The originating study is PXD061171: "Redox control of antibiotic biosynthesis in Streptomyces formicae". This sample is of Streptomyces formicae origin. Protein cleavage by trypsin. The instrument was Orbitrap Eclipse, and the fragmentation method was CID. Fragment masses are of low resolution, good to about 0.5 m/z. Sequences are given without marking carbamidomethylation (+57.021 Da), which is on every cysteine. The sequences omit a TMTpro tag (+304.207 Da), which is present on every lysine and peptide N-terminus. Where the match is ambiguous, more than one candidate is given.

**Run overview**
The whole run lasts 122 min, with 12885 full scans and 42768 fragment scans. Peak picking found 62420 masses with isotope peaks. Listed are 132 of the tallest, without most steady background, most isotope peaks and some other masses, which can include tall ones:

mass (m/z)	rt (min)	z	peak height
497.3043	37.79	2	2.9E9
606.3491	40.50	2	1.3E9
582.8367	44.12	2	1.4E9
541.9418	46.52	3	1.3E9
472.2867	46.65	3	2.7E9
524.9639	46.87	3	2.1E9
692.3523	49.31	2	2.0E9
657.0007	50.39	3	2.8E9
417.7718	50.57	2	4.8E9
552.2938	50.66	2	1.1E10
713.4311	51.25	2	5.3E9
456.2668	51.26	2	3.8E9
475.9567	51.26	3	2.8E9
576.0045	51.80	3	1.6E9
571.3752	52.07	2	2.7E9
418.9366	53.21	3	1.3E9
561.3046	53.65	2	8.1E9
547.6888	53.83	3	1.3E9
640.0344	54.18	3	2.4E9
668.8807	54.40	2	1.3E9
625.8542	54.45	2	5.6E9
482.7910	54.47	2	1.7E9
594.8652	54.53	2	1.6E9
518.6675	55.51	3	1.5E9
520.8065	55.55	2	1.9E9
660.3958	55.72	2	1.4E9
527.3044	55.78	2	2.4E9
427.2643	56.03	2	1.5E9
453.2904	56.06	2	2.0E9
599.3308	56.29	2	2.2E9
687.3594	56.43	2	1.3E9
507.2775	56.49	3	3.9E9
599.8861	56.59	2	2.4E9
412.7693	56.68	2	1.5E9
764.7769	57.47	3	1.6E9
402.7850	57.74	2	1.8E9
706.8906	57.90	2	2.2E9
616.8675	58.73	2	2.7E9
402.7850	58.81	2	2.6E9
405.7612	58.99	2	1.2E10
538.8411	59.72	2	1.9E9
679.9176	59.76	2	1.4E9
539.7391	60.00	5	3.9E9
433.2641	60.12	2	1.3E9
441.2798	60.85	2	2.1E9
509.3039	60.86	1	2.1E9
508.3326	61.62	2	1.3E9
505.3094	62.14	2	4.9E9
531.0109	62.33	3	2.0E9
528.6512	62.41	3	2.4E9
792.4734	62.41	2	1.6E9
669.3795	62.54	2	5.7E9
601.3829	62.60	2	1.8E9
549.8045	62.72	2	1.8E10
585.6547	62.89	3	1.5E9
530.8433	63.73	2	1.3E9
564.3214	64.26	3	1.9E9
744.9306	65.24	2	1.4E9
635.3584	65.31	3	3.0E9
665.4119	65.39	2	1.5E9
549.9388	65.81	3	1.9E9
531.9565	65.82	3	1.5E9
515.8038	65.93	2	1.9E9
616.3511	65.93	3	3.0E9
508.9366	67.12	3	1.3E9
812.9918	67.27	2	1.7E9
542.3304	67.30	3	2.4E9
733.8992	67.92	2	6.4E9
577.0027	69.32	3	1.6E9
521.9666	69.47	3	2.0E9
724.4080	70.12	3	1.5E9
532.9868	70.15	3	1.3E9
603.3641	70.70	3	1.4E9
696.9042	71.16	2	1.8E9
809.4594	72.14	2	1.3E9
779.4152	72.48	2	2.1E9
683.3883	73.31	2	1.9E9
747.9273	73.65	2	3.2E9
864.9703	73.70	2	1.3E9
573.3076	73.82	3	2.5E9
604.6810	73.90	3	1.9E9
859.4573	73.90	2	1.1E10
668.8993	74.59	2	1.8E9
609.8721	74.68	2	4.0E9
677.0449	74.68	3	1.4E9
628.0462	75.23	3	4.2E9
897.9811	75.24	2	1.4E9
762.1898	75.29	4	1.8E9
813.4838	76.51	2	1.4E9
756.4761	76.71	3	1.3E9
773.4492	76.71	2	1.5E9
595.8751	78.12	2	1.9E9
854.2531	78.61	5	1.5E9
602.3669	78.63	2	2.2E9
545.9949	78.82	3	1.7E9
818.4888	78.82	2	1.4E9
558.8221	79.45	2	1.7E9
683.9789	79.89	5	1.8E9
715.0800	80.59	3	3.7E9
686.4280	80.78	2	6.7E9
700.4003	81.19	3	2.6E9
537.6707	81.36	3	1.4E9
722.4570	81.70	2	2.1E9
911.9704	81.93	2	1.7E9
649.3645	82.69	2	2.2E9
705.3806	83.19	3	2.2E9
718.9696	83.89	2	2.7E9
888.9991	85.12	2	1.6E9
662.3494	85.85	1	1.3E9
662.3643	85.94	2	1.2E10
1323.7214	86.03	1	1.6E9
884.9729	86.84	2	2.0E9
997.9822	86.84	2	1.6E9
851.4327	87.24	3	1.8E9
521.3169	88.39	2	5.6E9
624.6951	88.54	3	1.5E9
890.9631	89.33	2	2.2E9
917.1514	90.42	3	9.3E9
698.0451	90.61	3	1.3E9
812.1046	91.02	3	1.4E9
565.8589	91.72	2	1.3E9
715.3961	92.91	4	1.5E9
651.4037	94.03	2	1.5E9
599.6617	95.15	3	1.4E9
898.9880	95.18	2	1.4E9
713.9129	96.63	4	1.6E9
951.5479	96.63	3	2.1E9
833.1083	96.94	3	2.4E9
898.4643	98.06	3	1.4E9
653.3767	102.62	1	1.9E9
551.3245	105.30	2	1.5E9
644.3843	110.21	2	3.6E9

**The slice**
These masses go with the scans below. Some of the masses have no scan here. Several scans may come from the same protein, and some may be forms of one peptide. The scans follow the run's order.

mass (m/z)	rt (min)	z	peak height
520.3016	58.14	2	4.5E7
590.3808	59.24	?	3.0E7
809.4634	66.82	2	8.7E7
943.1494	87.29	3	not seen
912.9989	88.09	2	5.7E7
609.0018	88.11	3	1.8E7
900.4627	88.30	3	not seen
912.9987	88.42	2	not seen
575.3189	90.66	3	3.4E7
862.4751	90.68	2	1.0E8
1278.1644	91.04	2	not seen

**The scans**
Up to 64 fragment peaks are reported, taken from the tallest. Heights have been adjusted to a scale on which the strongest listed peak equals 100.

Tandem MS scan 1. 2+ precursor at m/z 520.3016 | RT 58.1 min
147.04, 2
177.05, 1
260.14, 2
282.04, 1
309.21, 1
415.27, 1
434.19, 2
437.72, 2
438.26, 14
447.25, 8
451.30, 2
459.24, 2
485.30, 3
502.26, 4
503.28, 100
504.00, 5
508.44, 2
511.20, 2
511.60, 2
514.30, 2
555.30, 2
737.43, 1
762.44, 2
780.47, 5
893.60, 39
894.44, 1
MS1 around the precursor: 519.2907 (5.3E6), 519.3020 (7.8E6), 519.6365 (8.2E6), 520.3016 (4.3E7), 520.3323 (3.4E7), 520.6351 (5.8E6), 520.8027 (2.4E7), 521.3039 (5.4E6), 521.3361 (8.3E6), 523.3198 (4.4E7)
Assignment: SLTSSIQ
Confidence: good
From: Uncharacterized protein (KY5_5610, A0A291QGE9)
Explained peaks:
| m/z | ion |
|---|---|
| 893.60 | b6 |
| 780.47 | b5 |
| 147.04 | y1 |
| 762.44 | b5-H2O |
| 260.14 | y2 |
| 894.44 | b6 isotope |

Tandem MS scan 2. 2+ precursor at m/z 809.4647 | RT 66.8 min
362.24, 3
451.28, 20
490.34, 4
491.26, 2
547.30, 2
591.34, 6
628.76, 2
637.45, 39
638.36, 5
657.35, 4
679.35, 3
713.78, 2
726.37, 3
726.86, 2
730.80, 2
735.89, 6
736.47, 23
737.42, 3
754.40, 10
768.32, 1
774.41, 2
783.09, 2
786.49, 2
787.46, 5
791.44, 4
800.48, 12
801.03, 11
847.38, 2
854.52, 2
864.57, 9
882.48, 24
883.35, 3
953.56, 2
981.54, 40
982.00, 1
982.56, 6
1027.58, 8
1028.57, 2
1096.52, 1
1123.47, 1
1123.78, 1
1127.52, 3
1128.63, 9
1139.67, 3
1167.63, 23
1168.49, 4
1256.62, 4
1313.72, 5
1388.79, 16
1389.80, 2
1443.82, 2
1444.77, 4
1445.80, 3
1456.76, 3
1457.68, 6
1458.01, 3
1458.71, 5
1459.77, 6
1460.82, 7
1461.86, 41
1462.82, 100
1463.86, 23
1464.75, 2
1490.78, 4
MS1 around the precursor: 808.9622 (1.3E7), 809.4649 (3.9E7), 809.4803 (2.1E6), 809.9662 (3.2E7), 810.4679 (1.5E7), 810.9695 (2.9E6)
Assignment: GQTYQVWK
Confidence: firm
From: Uncharacterized protein (KY5_5610, A0A291QGE9)
Explained peaks:
| m/z | ion |
|---|---|
| 981.54 | b6 |
| 637.45 | y2 |
| 882.48 | b5 |
| 1167.63 | b7 |
| 736.47 | y3 |
| 451.28 | y1 |
| 800.48 | precursor-H2O^2 |
| 754.40 | b4 |
| 1128.63 | y6 |
| 864.57 | y4 |
| 1027.58 | y5 |
| 591.34 | b3 |
| 638.36 | y2 isotope |
| 490.34 | b2 |
| 1256.62 | y7 |
| 1168.49 | b7 isotope |
| 362.24 | b1 |
| 1139.67 | a7 |
| 726.37 | a4 |
| 883.35 | b5 isotope |
| 953.56 | a6 |
| 1028.57 | y5 isotope |

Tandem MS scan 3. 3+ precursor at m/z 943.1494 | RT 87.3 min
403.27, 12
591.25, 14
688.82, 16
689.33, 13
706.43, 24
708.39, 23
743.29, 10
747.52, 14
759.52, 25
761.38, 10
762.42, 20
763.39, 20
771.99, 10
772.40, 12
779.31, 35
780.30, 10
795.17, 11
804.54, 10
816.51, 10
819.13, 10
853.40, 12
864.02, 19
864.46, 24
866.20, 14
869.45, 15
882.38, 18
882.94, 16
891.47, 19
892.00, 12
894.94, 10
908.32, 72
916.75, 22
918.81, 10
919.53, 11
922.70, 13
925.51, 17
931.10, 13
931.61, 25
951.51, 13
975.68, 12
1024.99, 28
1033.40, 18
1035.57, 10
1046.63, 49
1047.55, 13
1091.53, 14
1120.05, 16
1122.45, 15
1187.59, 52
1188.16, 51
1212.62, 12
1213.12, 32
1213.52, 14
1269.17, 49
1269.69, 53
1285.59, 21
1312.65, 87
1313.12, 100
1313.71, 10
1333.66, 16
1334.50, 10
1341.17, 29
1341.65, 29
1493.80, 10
Assignment: LELVGETPAGTGIYTIESTHYSGQ
Confidence: firm
From: Uncharacterized protein (KY5_5610, A0A291QGE9)
Explained peaks:
| m/z | ion |
|---|---|
| 1313.12 | b22^2 |
| 908.32 | y8 |
| 1187.59 | b20^2 |
| 1046.63 | b7 |
| 1269.17 | b21^2 |
| 779.31 | y7 |
| 1341.17 | b23^2 |
| 1024.99 | b17^2 |
| 759.52 | b4 |
| 706.43 | b12-H2O^2 |
| 1285.59 | y11 |
| 891.47 | y17^2 |
| 1122.45 | y10 |
| 591.25 | y5 |
| 1047.55 | b7 isotope |
| 951.51 | b16-H2O^2 |
| 853.40 | b14^2 |
| 780.30 | y7 isotope |
| 761.38 | y7-H2O |
| 771.99 | b13^2 |
| 816.51 | b5 |

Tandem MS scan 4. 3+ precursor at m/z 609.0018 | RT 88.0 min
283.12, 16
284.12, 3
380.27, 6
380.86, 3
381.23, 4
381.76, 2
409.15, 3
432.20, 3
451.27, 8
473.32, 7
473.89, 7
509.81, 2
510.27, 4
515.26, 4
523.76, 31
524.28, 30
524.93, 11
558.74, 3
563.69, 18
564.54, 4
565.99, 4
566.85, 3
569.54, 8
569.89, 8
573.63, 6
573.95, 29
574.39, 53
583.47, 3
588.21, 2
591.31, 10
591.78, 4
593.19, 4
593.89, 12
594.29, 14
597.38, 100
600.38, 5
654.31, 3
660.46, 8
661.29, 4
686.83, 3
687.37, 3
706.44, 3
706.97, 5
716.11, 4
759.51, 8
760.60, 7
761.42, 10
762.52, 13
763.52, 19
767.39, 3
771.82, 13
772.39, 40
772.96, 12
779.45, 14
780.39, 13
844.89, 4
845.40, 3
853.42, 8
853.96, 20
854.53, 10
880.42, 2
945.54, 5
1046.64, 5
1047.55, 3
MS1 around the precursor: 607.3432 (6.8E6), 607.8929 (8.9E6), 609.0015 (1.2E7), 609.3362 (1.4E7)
Against scan 3, the neutral mass is about 1002.44 Da lighter. Shared peaks include scan 3's b4, b7 and b13^2. Shifted by that mass, divided by the ion's charge: that scan's b17^2 to 523.76 (b7^2 here), y11 to 283.12 (y2 here).
Assignment: LELVGETPAGTGIYT
Confidence: good
From: Uncharacterized protein (KY5_5610, A0A291QGE9)
Explained peaks:
| m/z | ion |
|---|---|
| 772.39 | b13^2 |
| 523.76 | b7^2 |
| 853.96 | b14^2 |
| 283.12 | y2 |
| 779.45 | y8 |
| 761.42 | y8-H2O |
| 660.46 | b3 |
| 759.51 | b4 |
| 1046.64 | b7 |
| 945.54 | b6 |
| 661.29 | b3 isotope |
| 1047.55 | b7 isotope |
| 880.42 | y9 |

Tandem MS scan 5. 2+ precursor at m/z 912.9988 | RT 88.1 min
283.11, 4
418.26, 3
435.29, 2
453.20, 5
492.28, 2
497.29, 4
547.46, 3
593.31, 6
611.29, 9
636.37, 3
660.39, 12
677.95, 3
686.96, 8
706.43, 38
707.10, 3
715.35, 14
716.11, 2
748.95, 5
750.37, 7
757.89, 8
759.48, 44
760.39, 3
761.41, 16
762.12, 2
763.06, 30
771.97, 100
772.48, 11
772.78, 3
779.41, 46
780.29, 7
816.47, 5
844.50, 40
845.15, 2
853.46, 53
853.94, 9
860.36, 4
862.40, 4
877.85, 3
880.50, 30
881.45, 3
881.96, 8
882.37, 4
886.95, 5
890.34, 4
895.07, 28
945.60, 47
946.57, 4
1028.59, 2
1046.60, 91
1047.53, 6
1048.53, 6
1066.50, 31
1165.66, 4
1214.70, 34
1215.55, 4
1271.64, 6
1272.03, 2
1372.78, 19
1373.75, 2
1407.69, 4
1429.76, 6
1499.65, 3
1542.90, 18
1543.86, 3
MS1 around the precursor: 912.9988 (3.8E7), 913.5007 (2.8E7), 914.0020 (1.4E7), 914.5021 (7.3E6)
The same neutral mass as scan 4, at another charge and at about the same time. Shared peaks include scan 4's b3, b4, b6, b7, y2, y8 and y9.
Assignment: LELVGETPAGTGIYT
Confidence: firm
From: Uncharacterized protein (KY5_5610, A0A291QGE9)
Explained peaks:
| m/z | ion |
|---|---|
| 1046.60 | b7 |
| 945.60 | b6 |
| 779.41 | y8 |
| 759.48 | b4 |
| 1214.70 | b9 |
| 1066.50 | y11 |
| 880.50 | y9 |
| 1372.78 | b11 |
| 1542.90 | b13 |
| 761.41 | y8-H2O |
| 660.39 | b3 |
| 611.29 | y6 |
| 780.29 | y8 isotope |
| 1048.53 | y11-H2O |
| 1429.76 | b12 |
| 1047.53 | b7 isotope |
| 593.31 | y6-H2O |
| 1271.64 | b10 |
| 453.20 | y4 |
| 816.47 | b5 |
| 946.57 | b6 isotope |
| 862.40 | y9-H2O |
| 1215.55 | b9 isotope |
| 1165.66 | y12 |
| 1407.69 | y14 |
| 283.11 | y2 |
| 760.39 | b4 isotope |
| 881.45 | y9 isotope |
| 1543.86 | b13 isotope |
| 418.26 | b1 |
| 547.46 | b2 |
| 1028.59 | b7-H2O |
| 1373.75 | b11 isotope |
| 435.29 | y4-H2O |

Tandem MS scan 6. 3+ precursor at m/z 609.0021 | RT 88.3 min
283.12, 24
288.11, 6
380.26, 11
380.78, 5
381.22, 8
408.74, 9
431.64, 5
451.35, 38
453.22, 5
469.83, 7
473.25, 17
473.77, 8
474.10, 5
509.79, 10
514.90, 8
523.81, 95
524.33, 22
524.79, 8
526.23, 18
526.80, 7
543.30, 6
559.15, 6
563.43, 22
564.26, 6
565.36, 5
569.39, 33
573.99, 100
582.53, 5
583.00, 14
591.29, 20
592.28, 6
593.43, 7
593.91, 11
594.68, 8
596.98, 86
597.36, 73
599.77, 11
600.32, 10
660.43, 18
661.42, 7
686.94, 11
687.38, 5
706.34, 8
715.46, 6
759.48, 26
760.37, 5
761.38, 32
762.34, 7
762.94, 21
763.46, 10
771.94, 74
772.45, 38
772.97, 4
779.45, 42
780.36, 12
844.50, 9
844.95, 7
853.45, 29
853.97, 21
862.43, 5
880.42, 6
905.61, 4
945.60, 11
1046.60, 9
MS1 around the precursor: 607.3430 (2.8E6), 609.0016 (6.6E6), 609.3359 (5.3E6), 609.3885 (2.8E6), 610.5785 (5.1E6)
Same precursor as scan 4 and at about the same time. Recurring here: that scan's b4, b6, b7, b7^2, b13^2, y2, y8 and y9.
Assignment: LELVGETPAGTGIYT
Confidence: good
From: Uncharacterized protein (KY5_5610, A0A291QGE9)
Explained peaks:
| m/z | ion |
|---|---|
| 523.81 | b7^2 |
| 771.94 | b13^2 |
| 779.45 | y8 |
| 853.45 | b14^2 |
| 759.48 | b4 |
| 283.12 | y2 |
| 563.43 | b8-H2O^2 |
| 762.94 | b13-H2O^2 |
| 660.43 | b3 |
| 780.36 | y8 isotope |
| 686.94 | b11^2 |
| 945.60 | b6 |
| 1046.60 | b7 |
| 844.50 | b14-H2O^2 |
| 706.34 | b12-H2O^2 |
| 514.90 | b7-H2O^2 |
| 661.42 | b3 isotope |
| 880.42 | y9 |
| 715.46 | b12^2 |
| 760.37 | b4 isotope |
| 453.22 | y4 |
| 862.43 | y9-H2O |

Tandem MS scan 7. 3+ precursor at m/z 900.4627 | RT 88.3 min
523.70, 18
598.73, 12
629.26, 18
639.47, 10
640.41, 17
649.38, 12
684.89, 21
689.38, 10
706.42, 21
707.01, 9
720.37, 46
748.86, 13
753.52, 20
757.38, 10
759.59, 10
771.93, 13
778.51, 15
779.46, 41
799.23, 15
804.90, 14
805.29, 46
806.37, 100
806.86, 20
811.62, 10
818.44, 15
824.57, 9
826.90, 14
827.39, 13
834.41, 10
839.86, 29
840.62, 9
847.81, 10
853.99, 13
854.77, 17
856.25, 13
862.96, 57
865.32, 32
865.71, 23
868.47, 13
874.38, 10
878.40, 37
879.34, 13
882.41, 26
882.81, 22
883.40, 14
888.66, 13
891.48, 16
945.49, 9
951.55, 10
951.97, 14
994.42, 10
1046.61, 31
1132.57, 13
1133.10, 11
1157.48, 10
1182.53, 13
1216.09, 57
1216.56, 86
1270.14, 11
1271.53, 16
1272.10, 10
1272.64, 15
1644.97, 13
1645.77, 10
Relative to scan 3, this peptide measures about 128.06 Da lighter. Shared peaks include scan 3's b4, b7 and b13^2. Moved by the same mass, divided by the ion's charge: that scan's y10 to 994.42 (y9 here), y11 to 1157.48 (y10 here), y17^2 to 827.39 (y16^2 here).
Assignment: LELVGETPAGTGIYTIESTHYSG
Confidence: fair
From: Uncharacterized protein (KY5_5610, A0A291QGE9), if the peptide is right
Explained peaks:
| m/z | ion |
|---|---|
| 878.40 | y17^2 |
| 1046.61 | b7 |
| 1271.53 | b10 |
| 827.39 | y16^2 |
| 771.93 | b13^2 |
| 951.55 | b16-H2O^2 |
| 1157.48 | y10 |
| 759.59 | b4 |
| 994.42 | y9 |
| 945.49 | b6 |

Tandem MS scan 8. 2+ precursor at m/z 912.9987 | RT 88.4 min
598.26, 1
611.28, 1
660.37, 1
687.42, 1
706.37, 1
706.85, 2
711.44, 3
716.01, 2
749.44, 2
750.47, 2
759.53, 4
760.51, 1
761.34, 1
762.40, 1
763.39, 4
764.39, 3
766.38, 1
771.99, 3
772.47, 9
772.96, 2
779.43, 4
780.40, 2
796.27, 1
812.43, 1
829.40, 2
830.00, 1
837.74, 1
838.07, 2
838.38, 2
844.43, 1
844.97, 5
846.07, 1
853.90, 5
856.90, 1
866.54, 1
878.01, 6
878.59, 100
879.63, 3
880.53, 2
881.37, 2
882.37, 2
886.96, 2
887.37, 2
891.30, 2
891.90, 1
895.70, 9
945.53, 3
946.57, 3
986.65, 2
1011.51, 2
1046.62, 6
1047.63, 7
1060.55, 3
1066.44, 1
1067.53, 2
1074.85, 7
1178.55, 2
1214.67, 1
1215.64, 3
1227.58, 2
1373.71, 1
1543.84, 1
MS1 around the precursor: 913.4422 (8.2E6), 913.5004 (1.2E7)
The same precursor as scan 5 and at about the same time. Shared peaks include scan 5's b4, b6, b7 and y8.
Assignment: LELVGETPAGTGIYT
Confidence: good
From: Uncharacterized protein (KY5_5610, A0A291QGE9)
Explained peaks:
| m/z | ion |
|---|---|
| 1046.62 | b7 |
| 759.53 | b4 |
| 779.43 | y8 |
| 945.53 | b6 |
| 780.40 | y8 isotope |
| 760.51 | b4 isotope |

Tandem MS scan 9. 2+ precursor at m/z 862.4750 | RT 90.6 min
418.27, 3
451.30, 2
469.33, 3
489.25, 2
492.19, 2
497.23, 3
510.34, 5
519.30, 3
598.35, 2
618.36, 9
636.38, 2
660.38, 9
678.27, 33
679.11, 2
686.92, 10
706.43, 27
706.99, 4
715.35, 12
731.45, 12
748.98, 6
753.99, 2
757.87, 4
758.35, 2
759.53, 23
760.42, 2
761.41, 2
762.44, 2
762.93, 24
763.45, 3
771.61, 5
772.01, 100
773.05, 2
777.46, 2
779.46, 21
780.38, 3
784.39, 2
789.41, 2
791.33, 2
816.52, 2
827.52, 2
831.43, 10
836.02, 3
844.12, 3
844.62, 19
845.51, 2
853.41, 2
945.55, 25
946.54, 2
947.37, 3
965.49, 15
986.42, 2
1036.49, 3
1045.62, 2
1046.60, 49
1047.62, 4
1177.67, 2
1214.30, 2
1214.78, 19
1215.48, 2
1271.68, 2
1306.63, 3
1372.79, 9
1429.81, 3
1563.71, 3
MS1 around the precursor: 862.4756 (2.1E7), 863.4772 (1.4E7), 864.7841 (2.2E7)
Relative to scan 8, the neutral mass is about 101.05 Da lighter. The peaks in common include that scan's b4, b6 and b7. Moved by the same mass: that scan's y8 to 678.27 (y7 here).
Assignment: LELVGETPAGTGIY
Confidence: firm
From: Uncharacterized protein (KY5_5610, A0A291QGE9)
Explained peaks:
| m/z | ion |
|---|---|
| 1046.60 | b7 |
| 678.27 | y7 |
| 945.55 | b6 |
| 759.53 | b4 |
| 779.46 | y8 |
| 1214.78 | b9 |
| 965.49 | y10 |
| 731.45 | a4 |
| 660.38 | b3 or y7-H2O |
| 1372.79 | b11 |
| 510.34 | y5 |
| 1047.62 | b7 isotope |
| 418.27 | b1 |
| 1306.63 | y13 |
| 947.37 | y10-H2O |
| 519.30 | a2 |
| 780.38 | y8 isotope |
| 1429.81 | b12 |
| 946.54 | b6 isotope |
| 1271.68 | b10 |
| 853.41 | precursor-H2O^2 |
| 679.11 | y7 isotope |
| 761.41 | y8-H2O |
| 760.42 | b4 isotope |
| 816.52 | b5 |

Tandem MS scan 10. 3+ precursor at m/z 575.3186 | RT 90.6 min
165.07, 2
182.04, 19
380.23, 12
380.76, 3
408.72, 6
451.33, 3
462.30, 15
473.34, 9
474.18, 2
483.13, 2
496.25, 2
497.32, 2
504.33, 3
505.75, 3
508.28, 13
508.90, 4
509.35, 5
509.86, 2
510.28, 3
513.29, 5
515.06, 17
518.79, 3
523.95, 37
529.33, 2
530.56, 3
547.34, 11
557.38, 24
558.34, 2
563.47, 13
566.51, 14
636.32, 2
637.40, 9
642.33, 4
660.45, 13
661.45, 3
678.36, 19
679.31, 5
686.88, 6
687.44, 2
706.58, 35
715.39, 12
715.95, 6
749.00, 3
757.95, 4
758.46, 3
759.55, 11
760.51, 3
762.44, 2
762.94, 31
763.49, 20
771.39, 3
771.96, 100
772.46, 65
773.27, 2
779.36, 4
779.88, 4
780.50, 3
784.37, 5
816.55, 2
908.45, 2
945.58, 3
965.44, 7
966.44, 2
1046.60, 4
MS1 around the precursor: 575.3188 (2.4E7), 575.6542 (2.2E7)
Same neutral mass as scan 9, in a different charge state and at about the same time. Shared peaks include scan 9's b4, b5, b6, b7, y7, y8 and y10.
Assignment: LELVGETPAGTGIY
Confidence: good
From: Uncharacterized protein (KY5_5610, A0A291QGE9)
Explained peaks:
| m/z | ion |
|---|---|
| 771.96 | b13^2 |
| 523.95 | b7^2 |
| 706.58 | b12-H2O^2 |
| 762.94 | b13-H2O^2 |
| 678.36 | y7 |
| 182.04 | y1 |
| 515.06 | b7-H2O^2 |
| 563.47 | b8-H2O^2 |
| 660.45 | b3 |
| 380.23 | b4^2 |
| 715.39 | b12^2 |
| 547.34 | b2 |
| 759.55 | b4 |
| 473.34 | b6^2 |
| 965.44 | y10 |
| 686.88 | b11^2 |
| 679.31 | y7 isotope |
| 642.33 | b3-H2O |
| 779.36 | y8 |
| 1046.60 | b7 |
| 760.51 | b4 isotope |
| 661.45 | b3 isotope |
| 945.58 | b6 |
| 908.45 | y9 |
| 966.44 | y10 isotope |
| 816.55 | b5 |

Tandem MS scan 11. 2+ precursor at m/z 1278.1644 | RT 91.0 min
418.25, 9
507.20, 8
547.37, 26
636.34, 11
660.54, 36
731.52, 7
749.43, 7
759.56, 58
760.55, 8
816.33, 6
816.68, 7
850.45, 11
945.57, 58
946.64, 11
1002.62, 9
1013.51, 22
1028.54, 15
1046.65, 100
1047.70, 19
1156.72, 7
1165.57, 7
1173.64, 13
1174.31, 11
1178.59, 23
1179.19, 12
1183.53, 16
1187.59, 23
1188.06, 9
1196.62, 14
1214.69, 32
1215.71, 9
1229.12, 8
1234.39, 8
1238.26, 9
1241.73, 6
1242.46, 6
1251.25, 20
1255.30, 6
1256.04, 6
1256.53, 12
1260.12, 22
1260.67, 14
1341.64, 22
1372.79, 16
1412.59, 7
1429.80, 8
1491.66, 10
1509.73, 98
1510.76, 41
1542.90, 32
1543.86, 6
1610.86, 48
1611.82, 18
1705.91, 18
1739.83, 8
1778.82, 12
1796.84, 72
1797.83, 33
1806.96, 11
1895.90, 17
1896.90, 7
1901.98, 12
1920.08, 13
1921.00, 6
Against scan 3, this peptide measures about 272.11 Da lighter. Shared peaks include that scan's b4, b5, b7 and b20^2. Shifted by that mass: that scan's y7 to 507.20 (y4 here), y8 to 636.34 (y5 here), y10 to 850.45 (y7 here), y11 to 1013.51 (y8 here).
Assignment: LELVGETPAGTGIYTIESTHY
Confidence: firm
From: Uncharacterized protein (KY5_5610, A0A291QGE9)
Explained peaks:
| m/z | ion |
|---|---|
| 1046.65 | b7 |
| 1509.73 | y14 |
| 1796.84 | y17 |
| 945.57 | b6 |
| 759.56 | b4 |
| 1610.86 | y15 |
| 1510.76 | y14 isotope |
| 660.54 | b3 |
| 1797.83 | y17 isotope |
| 1542.90 | b13 |
| 1214.69 | b9 |
| 547.37 | b2 |
| 1187.59 | b20^2 |
| 1341.64 | y12 |
| 1013.51 | y8 |
| 1047.70 | b7 isotope |
| 1705.91 | b14 |
| 1611.82 | y15 isotope |
| 1895.90 | y18 |
| 1372.79 | b11 |
| 1183.53 | y10 |
| 1028.54 | b7-H2O |
| 1196.62 | b9-H2O |
| 1920.08 | b16 |
| 1778.82 | y17-H2O |
| 1901.98 | b16-H2O |
| 850.45 | y7 |
| 636.34 | y5 |
| 1806.96 | b15 |
| 946.64 | b6 isotope |
| 1491.66 | y14-H2O |
| 1215.71 | b9 isotope |
| 418.25 | b1 |
| 1429.80 | b12 |
| 507.20 | y4 |
| 760.55 | b4 isotope |
| 1739.83 | y16 |
| 1896.90 | y18 isotope |
| 749.43 | y6 |
| 816.68 | b5 |
| 731.52 | a4 |
| 1412.59 | y13 |
| 1165.57 | y10-H2O |
| 1543.86 | b13 isotope |
| 1921.00 | b16 isotope |

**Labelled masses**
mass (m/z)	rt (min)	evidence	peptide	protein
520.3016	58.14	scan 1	SLTSSIQ	Uncharacterized protein (A0A291QGE9)
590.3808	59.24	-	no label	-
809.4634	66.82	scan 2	GQTYQVWK	Uncharacterized protein (A0A291QGE9)
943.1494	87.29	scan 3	LELVGETPAGTGIYTIESTHYSGQ	Uncharacterized protein (A0A291QGE9)
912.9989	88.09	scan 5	LELVGETPAGTGIYT	Uncharacterized protein (A0A291QGE9)
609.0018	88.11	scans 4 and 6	LELVGETPAGTGIYT	Uncharacterized protein (A0A291QGE9)
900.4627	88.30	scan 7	LELVGETPAGTGIYTIESTHYSG (uncertain)	Uncharacterized protein (A0A291QGE9), if the peptide is right
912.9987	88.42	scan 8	LELVGETPAGTGIYT	Uncharacterized protein (A0A291QGE9)
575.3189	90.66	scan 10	LELVGETPAGTGIY	Uncharacterized protein (A0A291QGE9)
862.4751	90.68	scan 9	LELVGETPAGTGIY	Uncharacterized protein (A0A291QGE9)
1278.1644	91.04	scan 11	LELVGETPAGTGIYTIESTHY	Uncharacterized protein (A0A291QGE9)

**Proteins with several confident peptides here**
- Scans 1, 2, 3, 4, 5, 6, 8, 9, 10 and 11: 6 peptides of Uncharacterized protein (KY5_5610, A0A291QGE9). These scans cover residues 6-12 and 34-65 of its 140 residues. Scan 7 may belong here too.